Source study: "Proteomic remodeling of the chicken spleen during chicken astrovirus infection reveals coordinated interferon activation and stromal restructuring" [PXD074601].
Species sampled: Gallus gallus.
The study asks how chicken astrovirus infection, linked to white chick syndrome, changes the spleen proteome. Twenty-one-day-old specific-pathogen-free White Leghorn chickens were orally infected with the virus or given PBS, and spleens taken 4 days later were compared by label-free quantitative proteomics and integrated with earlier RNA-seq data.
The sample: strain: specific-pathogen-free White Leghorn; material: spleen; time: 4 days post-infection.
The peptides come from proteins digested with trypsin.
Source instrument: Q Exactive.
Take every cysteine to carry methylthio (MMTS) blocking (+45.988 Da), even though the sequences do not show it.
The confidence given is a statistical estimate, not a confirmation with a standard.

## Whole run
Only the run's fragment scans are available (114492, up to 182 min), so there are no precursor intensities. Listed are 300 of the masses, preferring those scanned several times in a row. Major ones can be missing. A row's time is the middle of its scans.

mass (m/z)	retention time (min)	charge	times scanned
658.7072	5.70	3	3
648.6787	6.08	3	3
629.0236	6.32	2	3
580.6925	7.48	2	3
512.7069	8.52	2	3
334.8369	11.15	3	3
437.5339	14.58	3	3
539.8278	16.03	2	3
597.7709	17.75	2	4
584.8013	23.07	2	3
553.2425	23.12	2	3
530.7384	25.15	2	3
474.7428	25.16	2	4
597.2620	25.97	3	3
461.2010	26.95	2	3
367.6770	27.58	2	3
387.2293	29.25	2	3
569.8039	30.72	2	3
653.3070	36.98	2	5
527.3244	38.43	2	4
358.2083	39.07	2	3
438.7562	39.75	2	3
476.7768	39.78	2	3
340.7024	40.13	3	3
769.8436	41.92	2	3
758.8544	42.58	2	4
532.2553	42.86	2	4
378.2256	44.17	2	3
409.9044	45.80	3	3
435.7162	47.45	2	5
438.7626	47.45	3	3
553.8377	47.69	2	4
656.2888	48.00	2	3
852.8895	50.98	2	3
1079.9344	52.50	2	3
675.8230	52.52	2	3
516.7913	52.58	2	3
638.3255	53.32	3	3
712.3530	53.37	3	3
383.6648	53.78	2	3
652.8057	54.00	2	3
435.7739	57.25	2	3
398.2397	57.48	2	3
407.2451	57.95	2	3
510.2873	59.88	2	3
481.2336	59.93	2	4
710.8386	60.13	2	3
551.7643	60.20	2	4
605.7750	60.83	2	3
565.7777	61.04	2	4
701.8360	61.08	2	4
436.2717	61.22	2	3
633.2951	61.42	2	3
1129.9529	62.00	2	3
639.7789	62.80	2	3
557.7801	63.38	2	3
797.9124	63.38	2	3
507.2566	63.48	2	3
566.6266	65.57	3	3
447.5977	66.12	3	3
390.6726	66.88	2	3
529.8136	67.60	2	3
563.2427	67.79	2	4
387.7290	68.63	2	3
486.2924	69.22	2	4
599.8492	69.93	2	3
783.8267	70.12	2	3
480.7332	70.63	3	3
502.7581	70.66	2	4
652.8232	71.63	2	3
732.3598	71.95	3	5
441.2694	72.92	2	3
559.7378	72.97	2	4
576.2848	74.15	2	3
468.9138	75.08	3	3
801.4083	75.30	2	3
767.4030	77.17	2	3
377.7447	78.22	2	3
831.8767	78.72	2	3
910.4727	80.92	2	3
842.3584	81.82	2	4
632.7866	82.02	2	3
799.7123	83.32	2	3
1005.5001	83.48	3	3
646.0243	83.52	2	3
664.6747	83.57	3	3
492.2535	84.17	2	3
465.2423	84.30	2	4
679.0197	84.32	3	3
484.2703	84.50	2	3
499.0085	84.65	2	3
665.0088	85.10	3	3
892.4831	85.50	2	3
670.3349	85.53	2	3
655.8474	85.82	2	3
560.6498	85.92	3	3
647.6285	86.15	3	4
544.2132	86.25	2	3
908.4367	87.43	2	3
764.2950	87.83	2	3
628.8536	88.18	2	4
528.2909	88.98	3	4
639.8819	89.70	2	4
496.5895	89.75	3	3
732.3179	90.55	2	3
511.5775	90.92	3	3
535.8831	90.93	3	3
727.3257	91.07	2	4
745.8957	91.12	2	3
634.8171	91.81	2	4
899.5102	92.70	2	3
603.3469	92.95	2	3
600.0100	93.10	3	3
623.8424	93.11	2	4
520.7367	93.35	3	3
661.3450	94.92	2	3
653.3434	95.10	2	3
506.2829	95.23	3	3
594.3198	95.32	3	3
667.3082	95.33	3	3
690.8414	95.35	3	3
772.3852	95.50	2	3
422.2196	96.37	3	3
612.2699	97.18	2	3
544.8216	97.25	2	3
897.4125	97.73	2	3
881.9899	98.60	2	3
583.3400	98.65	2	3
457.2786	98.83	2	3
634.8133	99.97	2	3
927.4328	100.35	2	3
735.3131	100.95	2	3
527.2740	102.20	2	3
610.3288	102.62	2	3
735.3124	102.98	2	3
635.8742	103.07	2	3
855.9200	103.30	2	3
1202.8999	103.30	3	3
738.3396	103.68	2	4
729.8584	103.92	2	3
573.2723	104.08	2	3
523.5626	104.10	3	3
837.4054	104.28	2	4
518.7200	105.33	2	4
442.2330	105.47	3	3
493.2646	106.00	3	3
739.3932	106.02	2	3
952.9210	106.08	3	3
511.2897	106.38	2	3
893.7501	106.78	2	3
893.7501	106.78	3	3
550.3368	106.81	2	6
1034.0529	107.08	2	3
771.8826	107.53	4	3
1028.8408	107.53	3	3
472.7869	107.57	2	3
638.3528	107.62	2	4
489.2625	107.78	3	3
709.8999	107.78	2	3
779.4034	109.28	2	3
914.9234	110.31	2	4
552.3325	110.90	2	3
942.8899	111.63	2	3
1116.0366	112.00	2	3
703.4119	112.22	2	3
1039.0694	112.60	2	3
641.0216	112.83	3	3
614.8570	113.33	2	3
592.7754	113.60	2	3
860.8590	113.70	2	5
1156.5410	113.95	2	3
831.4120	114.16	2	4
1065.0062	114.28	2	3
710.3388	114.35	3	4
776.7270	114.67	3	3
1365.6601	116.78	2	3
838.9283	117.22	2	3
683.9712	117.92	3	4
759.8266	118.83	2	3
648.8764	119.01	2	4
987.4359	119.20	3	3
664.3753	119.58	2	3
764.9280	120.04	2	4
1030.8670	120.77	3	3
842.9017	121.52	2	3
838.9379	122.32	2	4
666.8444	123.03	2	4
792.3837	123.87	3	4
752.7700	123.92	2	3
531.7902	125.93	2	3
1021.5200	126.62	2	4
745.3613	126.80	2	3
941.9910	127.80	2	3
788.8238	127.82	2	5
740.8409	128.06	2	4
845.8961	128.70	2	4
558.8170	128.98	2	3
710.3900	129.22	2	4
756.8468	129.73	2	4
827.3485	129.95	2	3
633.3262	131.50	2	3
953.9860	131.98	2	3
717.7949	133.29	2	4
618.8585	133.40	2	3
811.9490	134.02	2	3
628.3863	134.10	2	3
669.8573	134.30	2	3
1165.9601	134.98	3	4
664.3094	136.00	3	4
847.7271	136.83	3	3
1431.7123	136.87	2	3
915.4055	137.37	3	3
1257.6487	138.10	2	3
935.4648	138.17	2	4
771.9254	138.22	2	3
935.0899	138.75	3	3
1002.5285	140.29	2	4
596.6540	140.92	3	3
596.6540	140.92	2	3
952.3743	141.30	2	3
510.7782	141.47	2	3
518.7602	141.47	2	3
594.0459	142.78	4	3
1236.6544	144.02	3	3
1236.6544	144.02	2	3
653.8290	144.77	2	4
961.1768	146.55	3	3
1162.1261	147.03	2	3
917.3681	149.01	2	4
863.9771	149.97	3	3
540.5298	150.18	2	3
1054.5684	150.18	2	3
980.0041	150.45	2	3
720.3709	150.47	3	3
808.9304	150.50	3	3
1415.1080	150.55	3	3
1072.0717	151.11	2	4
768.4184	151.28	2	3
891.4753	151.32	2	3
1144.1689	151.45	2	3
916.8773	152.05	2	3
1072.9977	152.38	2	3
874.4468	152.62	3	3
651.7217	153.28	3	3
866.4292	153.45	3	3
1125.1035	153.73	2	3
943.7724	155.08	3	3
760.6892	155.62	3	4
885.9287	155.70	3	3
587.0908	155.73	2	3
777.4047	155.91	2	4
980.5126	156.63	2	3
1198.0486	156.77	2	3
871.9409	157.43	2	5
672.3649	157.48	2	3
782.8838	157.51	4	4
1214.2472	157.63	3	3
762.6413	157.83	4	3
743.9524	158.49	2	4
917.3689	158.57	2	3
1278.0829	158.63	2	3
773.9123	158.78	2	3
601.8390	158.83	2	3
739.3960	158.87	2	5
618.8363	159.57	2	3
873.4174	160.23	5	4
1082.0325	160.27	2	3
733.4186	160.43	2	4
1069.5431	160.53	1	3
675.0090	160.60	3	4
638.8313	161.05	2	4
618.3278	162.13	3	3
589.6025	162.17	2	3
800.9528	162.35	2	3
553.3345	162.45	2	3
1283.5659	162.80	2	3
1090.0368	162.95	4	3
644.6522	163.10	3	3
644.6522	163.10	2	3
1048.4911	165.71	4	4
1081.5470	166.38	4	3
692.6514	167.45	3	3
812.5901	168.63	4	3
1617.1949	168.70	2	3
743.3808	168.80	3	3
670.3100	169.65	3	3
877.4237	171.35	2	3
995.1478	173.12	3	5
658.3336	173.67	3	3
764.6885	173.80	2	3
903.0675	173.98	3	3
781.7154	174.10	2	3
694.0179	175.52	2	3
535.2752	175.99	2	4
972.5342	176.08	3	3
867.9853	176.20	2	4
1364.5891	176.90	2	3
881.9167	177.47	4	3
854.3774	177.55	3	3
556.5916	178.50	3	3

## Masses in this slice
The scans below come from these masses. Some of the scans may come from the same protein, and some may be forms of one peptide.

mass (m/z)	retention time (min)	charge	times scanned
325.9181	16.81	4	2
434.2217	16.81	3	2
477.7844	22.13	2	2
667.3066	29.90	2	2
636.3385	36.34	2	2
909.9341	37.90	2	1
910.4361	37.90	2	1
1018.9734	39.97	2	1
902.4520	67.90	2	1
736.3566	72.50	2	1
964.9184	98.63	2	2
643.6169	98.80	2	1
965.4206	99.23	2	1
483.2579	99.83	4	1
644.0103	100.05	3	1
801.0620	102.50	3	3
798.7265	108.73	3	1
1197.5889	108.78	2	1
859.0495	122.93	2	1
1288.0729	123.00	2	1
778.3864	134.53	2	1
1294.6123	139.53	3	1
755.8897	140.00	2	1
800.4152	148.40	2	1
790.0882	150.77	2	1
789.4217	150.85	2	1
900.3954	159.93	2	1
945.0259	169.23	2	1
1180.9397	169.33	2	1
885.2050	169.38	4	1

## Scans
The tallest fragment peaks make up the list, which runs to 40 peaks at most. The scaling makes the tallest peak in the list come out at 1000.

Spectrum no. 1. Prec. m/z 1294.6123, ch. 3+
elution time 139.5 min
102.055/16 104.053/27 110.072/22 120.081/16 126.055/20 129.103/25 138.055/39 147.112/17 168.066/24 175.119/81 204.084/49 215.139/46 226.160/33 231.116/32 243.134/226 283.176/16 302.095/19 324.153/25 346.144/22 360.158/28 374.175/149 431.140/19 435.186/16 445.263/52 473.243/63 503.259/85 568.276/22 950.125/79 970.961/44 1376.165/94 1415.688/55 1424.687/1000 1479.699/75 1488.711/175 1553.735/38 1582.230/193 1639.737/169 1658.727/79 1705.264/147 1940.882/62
Explained peaks: y1+ 175.119 | y5+ 503.259 | y16+ 1658.727 | y19+ 1940.882 | y19++ 970.961 | y26++ 1376.165 | y27++ 1424.687 | y29++ 1553.735 | y30++ 1582.230 | y31++ 1639.737 | y32++ 1705.264 | b2+ 243.134 | b3+ 374.175 | b4+ 473.243 | y27-H2O++ 1415.688 | a2+ 215.139 | internal MV 231.116 | internal GPK 283.176 | internal DGE 302.095 | internal EPP 324.153 | internal EMV 360.158 | internal DGEE 431.140 | internal PPEML 568.276 | E immonium 102.055 | M immonium 104.053
Possible sequences:
1) LEMVMDGEEPPEMLQVLGPKPTLTEGSPEEDAAADR, strong

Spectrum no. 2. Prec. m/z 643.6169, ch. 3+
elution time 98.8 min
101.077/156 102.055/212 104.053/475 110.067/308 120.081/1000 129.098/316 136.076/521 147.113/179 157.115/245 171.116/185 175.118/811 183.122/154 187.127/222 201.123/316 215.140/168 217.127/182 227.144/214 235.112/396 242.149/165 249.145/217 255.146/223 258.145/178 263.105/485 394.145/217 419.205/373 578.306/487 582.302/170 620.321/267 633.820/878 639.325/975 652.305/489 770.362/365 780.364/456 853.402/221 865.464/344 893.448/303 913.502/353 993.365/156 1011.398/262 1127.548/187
Explained peaks: y1+ 175.118 | y4+ 582.302 | y5+ 639.325 | y6+ 770.362 | b9+ 1011.398 | y2-NH3+ 255.146 | a1+ 102.055 | a2+ 201.123 | M immonium 104.053 | F immonium 120.081 | Y immonium 136.076
Possible sequences:
1) EVQGHESDEFMGYFPR with an M+1 precursor, strong

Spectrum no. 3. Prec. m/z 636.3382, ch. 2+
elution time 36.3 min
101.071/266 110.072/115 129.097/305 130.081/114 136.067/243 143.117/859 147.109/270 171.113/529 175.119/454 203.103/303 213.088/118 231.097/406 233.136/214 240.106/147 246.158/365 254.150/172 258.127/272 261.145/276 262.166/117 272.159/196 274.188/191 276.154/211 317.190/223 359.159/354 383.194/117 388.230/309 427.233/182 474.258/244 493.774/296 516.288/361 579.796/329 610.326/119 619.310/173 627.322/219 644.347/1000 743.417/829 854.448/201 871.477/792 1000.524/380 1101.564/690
Explained peaks: y1+ 175.119 | y2+ 246.158 | y3+ 317.190 | y4+ 388.230 | y5+ 516.288 | y6+ 644.347 | y7+ 743.417 | y8+ 871.477 | y9+ 1000.524 | y10+ 1101.564 | b2+ 171.113 | b3+ 272.159 | y8-NH3+ 854.448 | b3-H2O+ 254.150 | b4-H2O+ 383.194 | b6-H2O+ 610.326 | a2+ 143.117 | internal TE-CO 203.103 | internal TE-H2O 213.088 | internal TE 231.097 | internal TEQ 359.159 | internal VQQA 427.233 | Q immonium 101.071
Possible sequences:
1) AVTEQVQQAAAR, very strong

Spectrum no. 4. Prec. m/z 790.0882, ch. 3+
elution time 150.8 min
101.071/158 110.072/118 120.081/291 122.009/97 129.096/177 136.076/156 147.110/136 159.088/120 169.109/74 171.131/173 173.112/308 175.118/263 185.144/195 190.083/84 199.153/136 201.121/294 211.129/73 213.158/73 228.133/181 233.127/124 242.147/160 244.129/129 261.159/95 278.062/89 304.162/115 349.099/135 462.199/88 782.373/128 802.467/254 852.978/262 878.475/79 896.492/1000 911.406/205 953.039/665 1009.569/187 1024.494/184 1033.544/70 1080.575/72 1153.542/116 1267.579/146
Explained peaks: y1+ 175.118 | y15++ 852.978 | y16++ 896.492 | y17++ 953.039 | y18++ 1009.569 | b3+ 278.062 | b4+ 349.099 | a2+ 101.071 | internal LS 201.121 | internal LN 228.133 | internal QL 242.147 | H immonium 110.072
Possible sequences:
1) GACALLSTQLNALLGERPVTHR with an M+2 precursor, strong

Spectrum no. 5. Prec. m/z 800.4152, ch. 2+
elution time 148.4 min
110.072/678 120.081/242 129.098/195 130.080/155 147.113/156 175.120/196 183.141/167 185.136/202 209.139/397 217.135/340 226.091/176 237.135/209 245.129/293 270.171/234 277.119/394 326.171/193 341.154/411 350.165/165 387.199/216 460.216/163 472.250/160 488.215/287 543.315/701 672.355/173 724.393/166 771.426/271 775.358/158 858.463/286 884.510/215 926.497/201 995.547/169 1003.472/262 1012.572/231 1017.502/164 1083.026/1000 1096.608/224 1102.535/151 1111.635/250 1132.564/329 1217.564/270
Explained peaks: y1+ 175.120 | y7+ 775.358 | y9+ 1003.472 | y10+ 1102.535 | y11+ 1217.564
Possible sequences:
1) VGILDVDLCGPSIPR, strong

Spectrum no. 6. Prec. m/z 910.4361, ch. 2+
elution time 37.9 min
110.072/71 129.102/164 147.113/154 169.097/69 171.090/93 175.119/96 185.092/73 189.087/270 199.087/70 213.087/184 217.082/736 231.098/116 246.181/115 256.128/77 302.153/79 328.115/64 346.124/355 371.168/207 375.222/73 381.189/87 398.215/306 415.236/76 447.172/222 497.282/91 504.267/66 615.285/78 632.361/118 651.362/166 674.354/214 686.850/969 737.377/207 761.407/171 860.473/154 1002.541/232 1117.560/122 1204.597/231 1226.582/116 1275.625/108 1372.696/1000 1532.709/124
Explained peaks: y1+ 147.113 | y2+ 246.181 | y3+ 375.222 | y4+ 504.267 | y5+ 632.361 | y6+ 761.407 | y7+ 860.473 | y9+ 1002.541 | y10+ 1117.560 | y11+ 1204.597 | y12+ 1275.625 | y13+ 1372.696 | y13++ 686.850 | y14++ 737.377 | b2+ 217.082 | b3+ 346.124 | b4+ 447.172 | y1-H2O+ 129.102 | b3-H2O+ 328.115 | a2+ 189.087 | internal PA 169.097 | internal ET-H2O 213.087 | internal ET 231.098 | internal PAS 256.128
Possible sequences:
1) SEETPASDAAVEKEEVK with an M+1 precursor, very strong

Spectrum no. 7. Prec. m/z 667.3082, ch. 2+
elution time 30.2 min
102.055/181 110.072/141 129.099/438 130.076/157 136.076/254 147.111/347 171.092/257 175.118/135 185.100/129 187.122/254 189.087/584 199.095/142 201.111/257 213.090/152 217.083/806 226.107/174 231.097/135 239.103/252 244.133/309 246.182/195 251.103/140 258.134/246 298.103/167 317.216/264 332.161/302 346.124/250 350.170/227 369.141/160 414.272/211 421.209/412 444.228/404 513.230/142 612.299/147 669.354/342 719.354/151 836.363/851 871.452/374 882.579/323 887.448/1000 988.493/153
Explained peaks: y1+ 147.111 | y7+ 719.354 | y9+ 887.448 | y9++ 444.228 | y10+ 988.493 | b2+ 217.083 | b3+ 346.124 | a2+ 189.087 | internal PASDAA 513.230 | E immonium 102.055
Possible sequences:
1) SEETPASDAAVEK, strong

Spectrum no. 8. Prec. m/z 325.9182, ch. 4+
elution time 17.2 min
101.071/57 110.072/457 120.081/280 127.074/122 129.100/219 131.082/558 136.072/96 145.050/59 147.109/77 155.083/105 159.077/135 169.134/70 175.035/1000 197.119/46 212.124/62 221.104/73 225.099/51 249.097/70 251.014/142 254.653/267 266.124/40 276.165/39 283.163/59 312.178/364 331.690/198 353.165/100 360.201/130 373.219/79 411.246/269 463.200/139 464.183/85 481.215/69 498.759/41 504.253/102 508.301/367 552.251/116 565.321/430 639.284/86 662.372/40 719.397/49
Explained peaks: y2+ 312.178 | y3+ 411.246 | y4+ 508.301 | y4++ 254.653 | y5+ 565.321 | y5++ 283.163 | y6+ 662.372 | y6++ 331.690 | y7+ 719.397 | y7++ 360.201 | b2+ 159.077 | b7+ 639.284 | y10-H2O++ 498.759 | a2+ 131.082 | internal GP 155.083 | internal HS 225.099 | internal QH 266.124 | Q immonium 101.071 | H immonium 110.072
Possible sequences:
1) SAQHSAGPGPVHR, very strong

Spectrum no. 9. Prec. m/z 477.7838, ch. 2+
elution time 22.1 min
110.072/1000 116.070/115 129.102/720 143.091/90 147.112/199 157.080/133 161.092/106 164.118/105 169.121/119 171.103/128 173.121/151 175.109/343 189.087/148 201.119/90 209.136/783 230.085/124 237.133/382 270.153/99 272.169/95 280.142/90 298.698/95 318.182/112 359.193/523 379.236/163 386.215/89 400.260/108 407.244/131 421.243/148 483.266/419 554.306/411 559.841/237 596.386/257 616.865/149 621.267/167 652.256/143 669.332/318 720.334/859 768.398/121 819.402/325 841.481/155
Explained peaks: y1+ 147.112 | y3+ 359.193 | y8+ 841.481 | y8++ 421.243 | b4+ 400.260 | b6+ 596.386 | b6++ 298.698 | y1-H2O+ 129.102
Possible sequences:
1) LSAKPVPDK, strong

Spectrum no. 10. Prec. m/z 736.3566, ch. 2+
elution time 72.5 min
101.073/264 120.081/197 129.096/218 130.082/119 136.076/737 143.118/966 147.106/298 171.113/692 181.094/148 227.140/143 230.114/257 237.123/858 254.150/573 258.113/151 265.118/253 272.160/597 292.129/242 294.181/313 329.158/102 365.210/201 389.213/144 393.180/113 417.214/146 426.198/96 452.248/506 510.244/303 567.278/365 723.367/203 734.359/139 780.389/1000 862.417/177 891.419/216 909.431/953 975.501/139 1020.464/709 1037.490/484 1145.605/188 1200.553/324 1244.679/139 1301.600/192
Explained peaks: y2+ 294.181 | y4+ 452.248 | y5+ 567.278 | y7+ 723.367 | y8+ 780.389 | y9+ 909.431 | y10+ 1037.490 | y11+ 1200.553 | y12+ 1301.600 | b2+ 171.113 | b3+ 272.160 | b10+ 1020.464 | y9-H2O+ 891.419 | y10-H2O++ 510.244 | b3-H2O+ 254.150 | b4-H2O+ 417.214 | a2+ 143.118 | internal TY-CO 237.123 | internal TY 265.118 | internal YQ 292.129 | internal TYQ 393.180 | F immonium 120.081 | Y immonium 136.076
Possible sequences:
1) GITYQEGGVDSAFK, very strong

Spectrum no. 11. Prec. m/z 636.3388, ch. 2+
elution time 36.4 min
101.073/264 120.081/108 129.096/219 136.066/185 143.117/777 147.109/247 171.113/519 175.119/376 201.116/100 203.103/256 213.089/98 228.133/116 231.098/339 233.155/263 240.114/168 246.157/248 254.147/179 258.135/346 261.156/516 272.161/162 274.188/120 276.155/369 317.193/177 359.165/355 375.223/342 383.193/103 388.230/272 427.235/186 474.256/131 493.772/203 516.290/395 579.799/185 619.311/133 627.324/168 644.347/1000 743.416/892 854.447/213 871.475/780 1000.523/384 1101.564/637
The same precursor as scan 3 and at about the same time. Recurring here: that scan's y3+, y4+, y5+, y6+, y7+, y8+, y9+ and y10+.
Explained peaks: y1+ 175.119 | y2+ 246.157 | y3+ 317.193 | y4+ 388.230 | y5+ 516.290 | y6+ 644.347 | y7+ 743.416 | y8+ 871.475 | y9+ 1000.523 | y10+ 1101.564 | b2+ 171.113 | b3+ 272.161 | y8-NH3+ 854.447 | b3-H2O+ 254.147 | b4-H2O+ 383.193 | a2+ 143.117 | internal TE-CO 203.103 | internal TE-H2O 213.089 | internal QV 228.133 | internal TE 231.098
Possible sequences:
1) AVTEQVQQAAAR, very strong

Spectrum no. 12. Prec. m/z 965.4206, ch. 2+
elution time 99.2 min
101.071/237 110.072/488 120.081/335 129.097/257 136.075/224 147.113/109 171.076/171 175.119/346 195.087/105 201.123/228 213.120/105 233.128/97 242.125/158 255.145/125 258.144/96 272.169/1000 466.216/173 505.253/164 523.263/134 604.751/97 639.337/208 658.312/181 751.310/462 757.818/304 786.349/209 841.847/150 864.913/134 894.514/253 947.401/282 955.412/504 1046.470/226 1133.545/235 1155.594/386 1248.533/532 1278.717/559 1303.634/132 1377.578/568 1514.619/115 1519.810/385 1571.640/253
Explained peaks: y1+ 175.119 | y2+ 272.169 | y5+ 639.337 | y8+ 1046.470 | y10+ 1248.533 | y11+ 1377.578 | y12+ 1514.619 | y12++ 757.818 | y13+ 1571.640 | y2-NH3+ 255.145 | y14-NH3++ 841.847 | a2+ 201.123 | precursor-H2O++ 955.412 | internal GH 195.087 | Q immonium 101.071 | H immonium 110.072 | F immonium 120.081 | Y immonium 136.075
Possible sequences:
1) EVQGHESDEFMGYFPR with an M+2 precursor, very strong

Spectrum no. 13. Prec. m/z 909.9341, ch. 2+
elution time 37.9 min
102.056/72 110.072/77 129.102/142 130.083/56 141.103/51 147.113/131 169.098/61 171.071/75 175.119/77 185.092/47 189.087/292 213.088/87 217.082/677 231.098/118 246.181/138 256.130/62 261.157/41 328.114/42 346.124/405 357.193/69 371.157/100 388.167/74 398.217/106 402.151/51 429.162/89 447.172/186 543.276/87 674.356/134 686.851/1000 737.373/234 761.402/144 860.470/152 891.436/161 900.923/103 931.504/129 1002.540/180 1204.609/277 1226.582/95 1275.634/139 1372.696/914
Relative to scan 7, this peptide measures about 485.25 Da heavier. The peaks in common include that scan's b2+, b3+ and y1+. Moved by the same mass, divided by the ion's charge: scan 7's y7+ to 1204.609 (y11+ here), y9+ to 1372.696 (y13+ here), y9++ to 686.851 (y13++ here).
Explained peaks: y1+ 147.113 | y2+ 246.181 | y6+ 761.402 | y7+ 860.470 | y8+ 931.504 | y9+ 1002.540 | y11+ 1204.609 | y12+ 1275.634 | y13+ 1372.696 | y13++ 686.851 | y14++ 737.373 | b2+ 217.082 | b3+ 346.124 | b4+ 447.172 | y1-H2O+ 129.102 | b3-H2O+ 328.114 | b4-H2O+ 429.162 | a2+ 189.087 | precursor-H2O++ 900.923 | internal PA-CO 141.103 | internal PA 169.098 | internal ET-H2O 213.088 | internal ET 231.098 | internal PAS 256.130 | internal PASD 371.157 | E immonium 102.056
Possible sequences:
1) SEETPASDAAVEKEEVK, very strong

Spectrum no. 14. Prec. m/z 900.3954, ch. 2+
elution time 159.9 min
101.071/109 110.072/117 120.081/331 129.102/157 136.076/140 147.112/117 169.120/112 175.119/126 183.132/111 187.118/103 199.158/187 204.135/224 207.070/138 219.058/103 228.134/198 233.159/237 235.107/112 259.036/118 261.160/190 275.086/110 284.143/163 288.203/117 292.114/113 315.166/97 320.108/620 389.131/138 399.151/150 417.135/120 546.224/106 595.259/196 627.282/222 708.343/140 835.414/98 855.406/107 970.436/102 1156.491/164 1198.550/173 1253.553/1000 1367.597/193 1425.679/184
Explained peaks: y1+ 147.112 | y2+ 204.135 | y5+ 595.259 | y6+ 708.343 | y7+ 855.406 | y8+ 970.436 | y10+ 1156.491 | y11+ 1253.553 | y11++ 627.282 | y12+ 1367.597 | b3+ 320.108 | y1-H2O+ 129.102 | y3-H2O+ 315.166 | a3+ 292.114 | internal LN 228.134 | internal FL 261.160 | internal PGED 399.151 | F immonium 120.081
Possible sequences:
1) CGILNPGEDFLCLEGK, very strong

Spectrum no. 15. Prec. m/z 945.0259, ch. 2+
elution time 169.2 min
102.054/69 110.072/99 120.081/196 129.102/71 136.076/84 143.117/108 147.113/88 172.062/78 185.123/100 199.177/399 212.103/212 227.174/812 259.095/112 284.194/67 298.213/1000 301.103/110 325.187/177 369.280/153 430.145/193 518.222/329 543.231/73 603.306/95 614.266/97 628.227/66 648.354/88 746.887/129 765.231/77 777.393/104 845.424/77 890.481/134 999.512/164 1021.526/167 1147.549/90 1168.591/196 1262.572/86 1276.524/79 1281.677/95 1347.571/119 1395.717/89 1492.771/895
Explained peaks: y1+ 147.113 | y6+ 648.354 | y7+ 777.393 | y8+ 890.481 | y9+ 1021.526 | y10+ 1168.591 | y11+ 1281.677 | y12+ 1395.717 | y13+ 1492.771 | y13++ 746.887 | b2+ 227.174 | b3+ 298.213 | y1-H2O+ 129.102 | a2+ 199.177 | internal PN 212.103 | internal IAV 284.194 | internal PNL 325.187 | E immonium 102.054 | F immonium 120.081
Possible sequences:
1) LIAVPNLFMLETVDSVK, very strong

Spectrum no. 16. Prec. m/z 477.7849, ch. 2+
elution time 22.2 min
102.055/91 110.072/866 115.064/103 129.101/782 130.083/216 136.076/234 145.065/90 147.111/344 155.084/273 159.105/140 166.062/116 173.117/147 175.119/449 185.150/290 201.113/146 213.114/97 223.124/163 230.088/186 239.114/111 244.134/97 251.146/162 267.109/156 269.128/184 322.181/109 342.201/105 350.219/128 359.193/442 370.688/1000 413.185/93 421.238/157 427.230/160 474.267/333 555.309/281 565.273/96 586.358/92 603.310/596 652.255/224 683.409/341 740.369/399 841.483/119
The same precursor as scan 9 and at about the same time. Recurring here: scan 9's y1+, y3+, y8+ and y8++.
Explained peaks: y1+ 147.111 | y3+ 359.193 | y5+ 555.309 | y6+ 683.409 | y8+ 841.483 | y8++ 421.238 | y1-H2O+ 129.101
Possible sequences:
1) LSAKPVPDK, very strong

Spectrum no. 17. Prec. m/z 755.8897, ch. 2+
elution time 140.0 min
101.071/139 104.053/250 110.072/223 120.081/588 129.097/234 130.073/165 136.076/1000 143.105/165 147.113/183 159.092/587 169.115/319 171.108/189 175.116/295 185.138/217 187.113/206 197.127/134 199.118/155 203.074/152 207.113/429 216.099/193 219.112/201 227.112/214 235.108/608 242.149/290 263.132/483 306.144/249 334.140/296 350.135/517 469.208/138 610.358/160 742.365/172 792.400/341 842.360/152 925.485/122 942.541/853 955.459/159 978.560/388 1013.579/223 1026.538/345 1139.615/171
Explained peaks: y1+ 147.113 | y8+ 942.541 | y9+ 1013.579 | b2+ 235.108 | b3+ 350.135 | a2+ 207.113 | internal FA 219.112 | internal LQ 242.149 | internal ADF 334.140 | internal PSLLQA 610.358 | Q immonium 101.071 | F immonium 120.081 | Y immonium 136.076 | W immonium 159.092
Possible sequences:
1) YADFAPSLLQAWK with an M+1 precursor, moderate

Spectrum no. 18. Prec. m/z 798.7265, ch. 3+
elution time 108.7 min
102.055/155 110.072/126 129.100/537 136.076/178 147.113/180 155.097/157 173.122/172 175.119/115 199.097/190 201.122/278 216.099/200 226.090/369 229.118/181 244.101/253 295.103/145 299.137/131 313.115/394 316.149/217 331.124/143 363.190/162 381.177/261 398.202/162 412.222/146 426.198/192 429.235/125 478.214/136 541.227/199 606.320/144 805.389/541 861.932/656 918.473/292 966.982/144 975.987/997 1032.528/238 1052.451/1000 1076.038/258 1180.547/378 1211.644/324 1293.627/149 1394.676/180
Explained peaks: y1+ 147.113 | y3+ 363.190 | y4+ 478.214 | y9+ 1052.451 | y10+ 1180.547 | y11+ 1293.627 | y12+ 1394.676 | y14++ 805.389 | y15++ 861.932 | y16++ 918.473 | y17++ 975.987 | y18++ 1032.528 | y19++ 1076.038 | b3+ 331.124 | y17-H2O++ 966.982 | b3-H2O+ 313.115 | b4-H2O+ 426.198 | b5-H2O+ 541.227 | a1+ 102.055 | a2+ 216.099 | internal SI 201.122 | internal ID 229.118 | internal SID 316.149 | internal SIDI 429.235 | Y immonium 136.076
Possible sequences:
1) ENSIDILSQTIKPYNAEDSEK, very strong

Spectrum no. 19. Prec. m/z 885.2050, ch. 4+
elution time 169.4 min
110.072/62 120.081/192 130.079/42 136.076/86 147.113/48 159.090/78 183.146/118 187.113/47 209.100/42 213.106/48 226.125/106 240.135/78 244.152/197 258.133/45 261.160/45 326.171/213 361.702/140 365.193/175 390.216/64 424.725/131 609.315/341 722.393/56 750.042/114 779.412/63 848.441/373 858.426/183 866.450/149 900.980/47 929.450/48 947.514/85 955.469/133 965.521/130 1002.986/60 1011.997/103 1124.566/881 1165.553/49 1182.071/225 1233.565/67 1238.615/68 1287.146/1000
Explained peaks: y1+ 147.113 | y16++ 955.469 | y17++ 1011.997 | y19++ 1124.566 | y19+++ 750.042 | y20++ 1182.071 | y21++ 1238.615 | y22++ 1287.146 | y22+++ 858.426 | b2+ 209.100 | b4+ 365.193 | b6+ 609.315 | b7+ 722.393 | b7++ 361.702 | b8+ 779.412 | b8++ 390.216 | b9+ 866.450 | b10+ 965.521 | y17-H2O++ 1002.986 | b9-H2O+ 848.441 | b9-H2O++ 424.725 | b10-H2O+ 947.514 | internal FL 261.160 | internal PLD 326.171 | H immonium 110.072 | F immonium 120.081
Possible sequences:
1) HAGVPFLGSVPLDPQLSQSLEEGRDFIQEFPK, strong

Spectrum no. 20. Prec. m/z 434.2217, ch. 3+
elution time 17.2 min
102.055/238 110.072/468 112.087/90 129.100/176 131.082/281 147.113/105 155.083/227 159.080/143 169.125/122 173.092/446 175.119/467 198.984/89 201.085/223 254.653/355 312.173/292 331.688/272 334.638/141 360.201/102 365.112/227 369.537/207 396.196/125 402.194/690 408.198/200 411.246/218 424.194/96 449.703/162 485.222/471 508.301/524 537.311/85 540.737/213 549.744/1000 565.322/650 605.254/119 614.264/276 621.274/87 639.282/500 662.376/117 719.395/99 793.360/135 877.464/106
The same neutral mass as scan 8, at another charge and at about the same time. The peaks in common include scan 8's y3+, y4+, y4++, y5+, y6+, y6++, y7+ and y7++.
Explained peaks: y1+ 175.119 | y3+ 411.246 | y4+ 508.301 | y4++ 254.653 | y5+ 565.322 | y6+ 662.376 | y6++ 331.688 | y7+ 719.395 | y7++ 360.201 | y9+ 877.464 | b4+ 424.194 | b7+ 639.282 | b9+ 793.360 | b7-H2O+ 621.274 | a2+ 131.082 | a4+ 396.196 | internal GP 155.083 | H immonium 110.072 | R-NH3 immonium 112.087
Possible sequences:
1) SAQHSAGPGPVHR, very strong

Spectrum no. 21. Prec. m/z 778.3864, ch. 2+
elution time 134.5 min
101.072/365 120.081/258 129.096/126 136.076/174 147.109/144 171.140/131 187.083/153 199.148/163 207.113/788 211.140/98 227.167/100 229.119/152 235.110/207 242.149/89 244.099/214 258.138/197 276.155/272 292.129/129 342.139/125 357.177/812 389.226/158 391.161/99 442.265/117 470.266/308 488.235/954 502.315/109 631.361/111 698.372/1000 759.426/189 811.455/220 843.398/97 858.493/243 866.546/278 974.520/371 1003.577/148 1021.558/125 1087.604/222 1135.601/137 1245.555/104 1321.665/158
Explained peaks: y2+ 276.155 | y5+ 631.361 | y6+ 759.426 | y7+ 858.493 | y8+ 1021.558 | y9+ 1135.601 | y11+ 1321.665 | b2+ 235.110 | b3+ 292.129 | a2+ 207.113 | Q immonium 101.072 | F immonium 120.081 | Y immonium 136.076
Possible sequences:
1) SFGENYVQELLEK, very strong
Likely also present: LDQLIYIPLPDEK (2+), giving b2+ 229.119 | b3+ 357.177 | y4+ 488.235 | y6+ 698.372 | y7+ 811.455 | y8+ 974.520 | y9+ 1087.604

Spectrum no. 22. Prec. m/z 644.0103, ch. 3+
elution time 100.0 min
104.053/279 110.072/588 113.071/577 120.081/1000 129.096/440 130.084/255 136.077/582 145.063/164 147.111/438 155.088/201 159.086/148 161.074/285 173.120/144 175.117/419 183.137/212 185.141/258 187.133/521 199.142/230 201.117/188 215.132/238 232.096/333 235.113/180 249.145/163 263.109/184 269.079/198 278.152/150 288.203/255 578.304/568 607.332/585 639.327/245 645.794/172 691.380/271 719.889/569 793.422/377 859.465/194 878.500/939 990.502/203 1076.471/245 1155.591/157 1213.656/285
Explained peaks: y1+ 175.117 | y7+ 878.500 | y10+ 1213.656 | y10++ 607.332 | y12++ 691.380 | y13++ 719.889 | y14++ 793.422 | b2+ 145.063 | b3+ 232.096 | H immonium 110.072 | F immonium 120.081
Possible sequences:
1) SGSLFGPAPTHPGLHIWR, strong

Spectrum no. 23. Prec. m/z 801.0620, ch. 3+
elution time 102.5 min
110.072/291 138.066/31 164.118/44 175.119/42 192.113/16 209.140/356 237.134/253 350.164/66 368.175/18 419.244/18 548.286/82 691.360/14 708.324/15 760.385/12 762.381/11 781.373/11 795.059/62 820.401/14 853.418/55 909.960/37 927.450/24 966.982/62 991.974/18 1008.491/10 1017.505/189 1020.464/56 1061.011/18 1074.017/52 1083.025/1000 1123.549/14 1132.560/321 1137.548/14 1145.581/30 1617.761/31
Explained peaks: no ion series assigned
Possible sequences: no peptide assigned

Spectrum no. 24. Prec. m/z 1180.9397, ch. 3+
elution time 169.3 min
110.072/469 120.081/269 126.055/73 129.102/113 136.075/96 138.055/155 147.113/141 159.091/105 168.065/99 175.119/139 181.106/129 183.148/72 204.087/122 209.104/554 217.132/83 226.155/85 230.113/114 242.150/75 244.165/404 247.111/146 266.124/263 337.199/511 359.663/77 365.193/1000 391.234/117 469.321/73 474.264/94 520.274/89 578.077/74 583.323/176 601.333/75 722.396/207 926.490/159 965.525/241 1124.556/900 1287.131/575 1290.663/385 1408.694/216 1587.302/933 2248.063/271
Explained peaks: y1+ 147.113 | y2+ 244.165 | y3+ 391.234 | y4+ 520.274 | y19++ 1124.556 | y22++ 1287.131 | y25++ 1408.694 | y28++ 1587.302 | b2+ 209.104 | b3+ 266.124 | b4+ 365.193 | b7+ 722.396 | b10+ 965.525 | b13+ 1290.663 | y1-H2O+ 129.102 | y2-H2O+ 226.155 | b10-H2O++ 474.264 | a2+ 181.106 | a4+ 337.199 | internal QL 242.150 | internal PFLGSV 601.333 | H immonium 110.072 | F immonium 120.081
Possible sequences:
1) HAGVPFLGSVPLDPQLSQSLEEGRDFIQEFPK with an M+3 precursor, strong

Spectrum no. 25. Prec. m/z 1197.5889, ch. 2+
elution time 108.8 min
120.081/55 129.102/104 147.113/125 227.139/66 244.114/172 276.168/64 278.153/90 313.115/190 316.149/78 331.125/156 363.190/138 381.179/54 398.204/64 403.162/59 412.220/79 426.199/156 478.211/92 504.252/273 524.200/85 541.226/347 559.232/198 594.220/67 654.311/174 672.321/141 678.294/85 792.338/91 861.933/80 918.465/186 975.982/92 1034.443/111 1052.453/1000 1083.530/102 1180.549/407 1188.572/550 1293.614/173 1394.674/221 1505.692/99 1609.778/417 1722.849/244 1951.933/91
Same neutral mass as scan 18, at another charge and at about the same time. Recurring here: that scan's y4+, y9+, y10+, y11+, y12+, y15++, y16++ and y17++.
Explained peaks: y1+ 147.113 | y3+ 363.190 | y4+ 478.211 | y6+ 678.294 | y7+ 792.338 | y9+ 1052.453 | y10+ 1180.549 | y11+ 1293.614 | y12+ 1394.674 | y14+ 1609.778 | y15+ 1722.849 | y15++ 861.933 | y16++ 918.465 | y17++ 975.982 | b3+ 331.125 | b5+ 559.232 | b6+ 672.321 | y1-H2O+ 129.102 | y9-H2O+ 1034.443 | y13-NH3+ 1505.692 | b3-H2O+ 313.115 | b4-H2O+ 426.199 | b5-H2O+ 541.226 | b6-H2O+ 654.311 | b10-H2O+ 1083.530 | precursor-H2O++ 1188.572 | internal SID 316.149
Possible sequences:
1) ENSIDILSQTIKPYNAEDSEK, very strong

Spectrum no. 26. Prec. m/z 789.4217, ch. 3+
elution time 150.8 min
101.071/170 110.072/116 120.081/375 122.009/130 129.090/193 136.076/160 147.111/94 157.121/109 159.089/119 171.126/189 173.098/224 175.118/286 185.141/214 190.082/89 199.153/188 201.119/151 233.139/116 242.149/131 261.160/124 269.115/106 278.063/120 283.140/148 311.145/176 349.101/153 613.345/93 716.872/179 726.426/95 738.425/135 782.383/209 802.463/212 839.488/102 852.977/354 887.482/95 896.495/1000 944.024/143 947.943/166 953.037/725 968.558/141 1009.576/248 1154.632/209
Explained peaks: y1+ 175.118 | y13++ 738.425 | y14++ 802.463 | y15++ 852.977 | y16++ 896.495 | y17++ 953.037 | y18++ 1009.576 | b3+ 278.063 | b4+ 349.101 | y16-H2O++ 887.482 | y17-H2O++ 944.024 | a2+ 101.071 | internal QL 242.149 | H immonium 110.072
Possible sequences:
1) GACALLSTQLNALLGERPVTHR, strong

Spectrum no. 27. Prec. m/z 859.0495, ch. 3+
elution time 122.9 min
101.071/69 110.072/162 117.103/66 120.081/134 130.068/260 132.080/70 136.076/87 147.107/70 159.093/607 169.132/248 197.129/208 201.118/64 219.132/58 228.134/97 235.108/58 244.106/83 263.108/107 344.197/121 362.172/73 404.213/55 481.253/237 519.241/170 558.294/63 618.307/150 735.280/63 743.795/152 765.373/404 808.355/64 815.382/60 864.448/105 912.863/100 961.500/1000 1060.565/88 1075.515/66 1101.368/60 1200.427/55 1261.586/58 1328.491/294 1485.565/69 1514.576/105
Explained peaks: y3+ 404.213 | y4+ 519.241 | y5+ 618.307 | y6+ 765.373 | y7+ 864.448 | y8+ 961.500 | y8++ 481.253 | y9+ 1060.565 | b2+ 228.134 | b7+ 808.355 | b10+ 1200.427 | b12+ 1328.491 | b13+ 1514.576 | y2-NH3++ 130.068 | internal VP-CO 169.132 | internal VP 197.129 | internal GW 244.106 | internal PVF 344.197 | internal FVD 362.172 | internal PVFVD 558.294 | Q immonium 101.071 | H immonium 110.072 | F immonium 120.081 | W immonium 159.093
Possible sequences:
1) VQDNDVHQCDAGWVPVFVDQEK with an M+1 precursor, very strong

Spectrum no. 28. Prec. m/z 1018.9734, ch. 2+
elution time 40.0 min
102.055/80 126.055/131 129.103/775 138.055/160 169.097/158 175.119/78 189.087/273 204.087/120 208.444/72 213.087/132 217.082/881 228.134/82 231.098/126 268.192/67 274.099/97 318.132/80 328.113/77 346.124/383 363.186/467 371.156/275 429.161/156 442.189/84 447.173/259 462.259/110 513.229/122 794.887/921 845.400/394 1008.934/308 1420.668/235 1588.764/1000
Explained peaks: y3+ 363.186 | y4+ 462.259 | y13+ 1420.668 | y15+ 1588.764 | y15++ 794.887 | y16++ 845.400 | b2+ 217.082 | b3+ 346.124 | b4+ 447.173 | b3-H2O+ 328.113 | b4-H2O+ 429.161 | a2+ 189.087 | a3+ 318.132 | internal PA 169.097 | internal ET-H2O 213.087 | internal ET 231.098 | internal PASD 371.156 | internal PASDA 442.189 | internal PASDAA 513.229 | E immonium 102.055
Possible sequences:
1) SEETPASDAAVEKEEVKSE with an M+2 precursor, strong

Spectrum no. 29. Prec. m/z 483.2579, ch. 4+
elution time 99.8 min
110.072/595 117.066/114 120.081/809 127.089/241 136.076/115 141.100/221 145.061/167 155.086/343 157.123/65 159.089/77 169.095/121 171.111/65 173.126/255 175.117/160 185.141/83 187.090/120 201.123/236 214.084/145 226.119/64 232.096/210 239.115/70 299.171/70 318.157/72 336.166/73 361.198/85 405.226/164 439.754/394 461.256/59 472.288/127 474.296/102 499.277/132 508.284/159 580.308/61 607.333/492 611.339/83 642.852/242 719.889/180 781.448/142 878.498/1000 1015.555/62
The same neutral mass as scan 22, at another charge and at about the same time. Shared peaks include scan 22's b2+, b3+, y1+, y7+, y10++ and y13++.
Explained peaks: y1+ 175.117 | y2+ 361.198 | y4+ 611.339 | y6+ 781.448 | y7+ 878.498 | y7++ 439.754 | y8+ 1015.555 | y8++ 508.284 | y10++ 607.333 | y10+++ 405.226 | y11++ 642.852 | y12+++ 461.256 | y13++ 719.889 | b2+ 145.061 | b3+ 232.096 | b3-H2O+ 214.084 | a2+ 117.066 | internal SL 201.123 | internal GPA 226.119 | internal TH 239.115 | internal PTH-H2O 318.157 | internal PTH 336.166 | H immonium 110.072 | F immonium 120.081
Possible sequences:
1) SGSLFGPAPTHPGLHIWR, very strong

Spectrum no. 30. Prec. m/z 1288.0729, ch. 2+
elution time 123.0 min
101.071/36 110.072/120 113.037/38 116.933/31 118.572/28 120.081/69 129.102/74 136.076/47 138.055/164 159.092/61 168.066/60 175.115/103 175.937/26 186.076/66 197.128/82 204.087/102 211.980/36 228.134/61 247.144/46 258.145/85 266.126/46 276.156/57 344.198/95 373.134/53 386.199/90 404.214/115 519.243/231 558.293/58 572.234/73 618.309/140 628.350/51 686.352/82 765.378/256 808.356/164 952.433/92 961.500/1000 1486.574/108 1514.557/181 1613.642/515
Explained peaks: y2+ 276.156 | y3+ 404.214 | y4+ 519.243 | y5+ 618.309 | y6+ 765.378 | y8+ 961.500 | y16++ 952.433 | b2+ 228.134 | b5+ 572.234 | b7+ 808.356 | b13+ 1514.557 | b14+ 1613.642 | y1-H2O+ 129.102 | y2-H2O+ 258.145 | y3-H2O+ 386.199 | internal VP 197.128 | internal VF 247.144 | internal HQ 266.126 | internal PVF 344.198 | internal DQE 373.134 | internal PVFVD 558.293 | internal PVFVDQ 686.352 | Q immonium 101.071 | H immonium 110.072 | F immonium 120.081 | W immonium 159.092
Possible sequences:
1) VQDNDVHQCDAGWVPVFVDQEK with an M+1 precursor, very strong

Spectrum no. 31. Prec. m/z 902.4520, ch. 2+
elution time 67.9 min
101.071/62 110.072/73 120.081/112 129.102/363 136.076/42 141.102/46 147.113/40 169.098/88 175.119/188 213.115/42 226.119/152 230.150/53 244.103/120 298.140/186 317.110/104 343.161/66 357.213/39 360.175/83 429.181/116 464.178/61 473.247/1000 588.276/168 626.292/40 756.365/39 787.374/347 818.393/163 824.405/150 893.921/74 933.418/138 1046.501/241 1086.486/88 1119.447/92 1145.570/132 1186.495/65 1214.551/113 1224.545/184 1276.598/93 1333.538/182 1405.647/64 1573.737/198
Explained peaks: y1+ 175.119 | y7+ 818.393 | y8+ 933.418 | y9+ 1046.501 | y10+ 1145.570 | y12+ 1405.647 | y14+ 1573.737 | y14++ 787.374 | b2+ 230.150 | internal PAE 298.140 | internal PAEM 429.181 | Q immonium 101.071 | H immonium 110.072 | Y immonium 136.076
Possible sequences:
1) TKPAEMVLDAYSHGQR with an M+1 precursor, very strong

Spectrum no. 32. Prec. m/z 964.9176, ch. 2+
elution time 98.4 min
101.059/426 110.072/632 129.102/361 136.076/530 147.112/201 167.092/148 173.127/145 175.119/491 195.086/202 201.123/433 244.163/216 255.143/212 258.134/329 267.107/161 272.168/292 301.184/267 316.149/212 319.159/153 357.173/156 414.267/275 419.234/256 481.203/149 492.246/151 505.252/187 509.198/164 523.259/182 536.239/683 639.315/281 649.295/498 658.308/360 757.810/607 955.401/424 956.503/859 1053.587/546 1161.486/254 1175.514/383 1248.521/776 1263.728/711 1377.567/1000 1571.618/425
Explained peaks: y1+ 175.119 | y2+ 272.168 | y3+ 419.234 | y5+ 639.315 | y9+ 1161.486 | y10+ 1248.521 | y11+ 1377.567 | y12++ 757.810 | y13+ 1571.618 | b3+ 357.173 | y2-NH3+ 255.143 | a2+ 201.123 | precursor-H2O++ 955.401 | internal GH-CO 167.092 | internal GH 195.086 | internal HE 267.107 | H immonium 110.072 | Y immonium 136.076
Possible sequences:
1) EVQGHESDEFMGYFPR with an M+1 precursor, very strong

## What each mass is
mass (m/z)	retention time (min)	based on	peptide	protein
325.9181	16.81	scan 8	SAQHSAGPGPVHR	CAPG
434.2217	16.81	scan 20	SAQHSAGPGPVHR	CAPG
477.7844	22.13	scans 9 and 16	LSAKPVPDK	HMG14
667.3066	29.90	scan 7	SEETPASDAAVEK	HMG14
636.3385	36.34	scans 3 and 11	AVTEQVQQAAAR	PROSC
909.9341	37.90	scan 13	SEETPASDAAVEKEEVK	HMG14
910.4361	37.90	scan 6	SEETPASDAAVEKEEVK with an M+1 precursor	HMG14
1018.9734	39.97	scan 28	SEETPASDAAVEKEEVKSE with an M+2 precursor	HMG14
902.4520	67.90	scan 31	TKPAEMVLDAYSHGQR with an M+1 precursor	PROSC
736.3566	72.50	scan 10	GITYQEGGVDSAFK	CAPG
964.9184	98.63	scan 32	EVQGHESDEFMGYFPR with an M+1 precursor	CAPG
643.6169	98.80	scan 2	EVQGHESDEFMGYFPR with an M+1 precursor	CAPG
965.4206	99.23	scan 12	EVQGHESDEFMGYFPR with an M+2 precursor	CAPG
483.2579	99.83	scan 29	SGSLFGPAPTHPGLHIWR	CAPG
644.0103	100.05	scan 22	SGSLFGPAPTHPGLHIWR	CAPG
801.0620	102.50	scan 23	unknown	-
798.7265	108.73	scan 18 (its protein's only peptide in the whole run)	ENSIDILSQTIKPYNAEDSEK	CZIB (rests on one peptide)
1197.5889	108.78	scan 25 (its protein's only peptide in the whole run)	ENSIDILSQTIKPYNAEDSEK	CZIB (rests on one peptide)
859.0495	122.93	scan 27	VQDNDVHQCDAGWVPVFVDQEK with an M+1 precursor	NUBP2
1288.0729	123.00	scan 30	VQDNDVHQCDAGWVPVFVDQEK with an M+1 precursor	NUBP2
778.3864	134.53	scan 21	SFGENYVQELLEK	PROSC
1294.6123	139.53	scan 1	LEMVMDGEEPPEMLQVLGPKPTLTEGSPEEDAAADR	CAPG
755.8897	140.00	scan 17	YADFAPSLLQAWK with an M+1 precursor (uncertain)	UPF2, if the peptide is right
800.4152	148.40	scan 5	VGILDVDLCGPSIPR	NUBP2
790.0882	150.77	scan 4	GACALLSTQLNALLGERPVTHR with an M+2 precursor	CAPG
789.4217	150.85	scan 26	GACALLSTQLNALLGERPVTHR	CAPG
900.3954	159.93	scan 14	CGILNPGEDFLCLEGK	ATP2B1
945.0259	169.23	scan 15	LIAVPNLFMLETVDSVK	PROSC
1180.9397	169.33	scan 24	HAGVPFLGSVPLDPQLSQSLEEGRDFIQEFPK with an M+3 precursor	NUBP2
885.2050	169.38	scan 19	HAGVPFLGSVPLDPQLSQSLEEGRDFIQEFPK	NUBP2

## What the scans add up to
- Scans 1, 2, 4, 8, 10, 12, 20, 22, 26, 29 and 32: 6 peptides of Macrophage-capping protein (CAPG, A0A8V0ZG34). These scans cover residues 153-170, 220-284 and 354-389 of its 493 residues.
- Scans 3, 11, 15, 21 and 31: 4 peptides of Pyridoxal phosphate homeostasis protein (PROSC, A0A8V0Z0W5). These scans cover residues 18-29, 103-131 and 160-176 of its 332 residues.
- Scans 5, 19, 24, 27 and 30: 3 peptides of Cytosolic Fe-S cluster assembly factor NUBP2 (NUBP2, Q5ZKV4). These scans cover residues 47-61, 65-86 and 218-249 of its 272 residues.
- Scans 6, 7, 9, 13, 16 and 28: 4 peptides of Non-histone chromosomal protein HMG-14B (HMG14, P12274). These scans cover residues 24-32 and 85-103 of its 103 residues.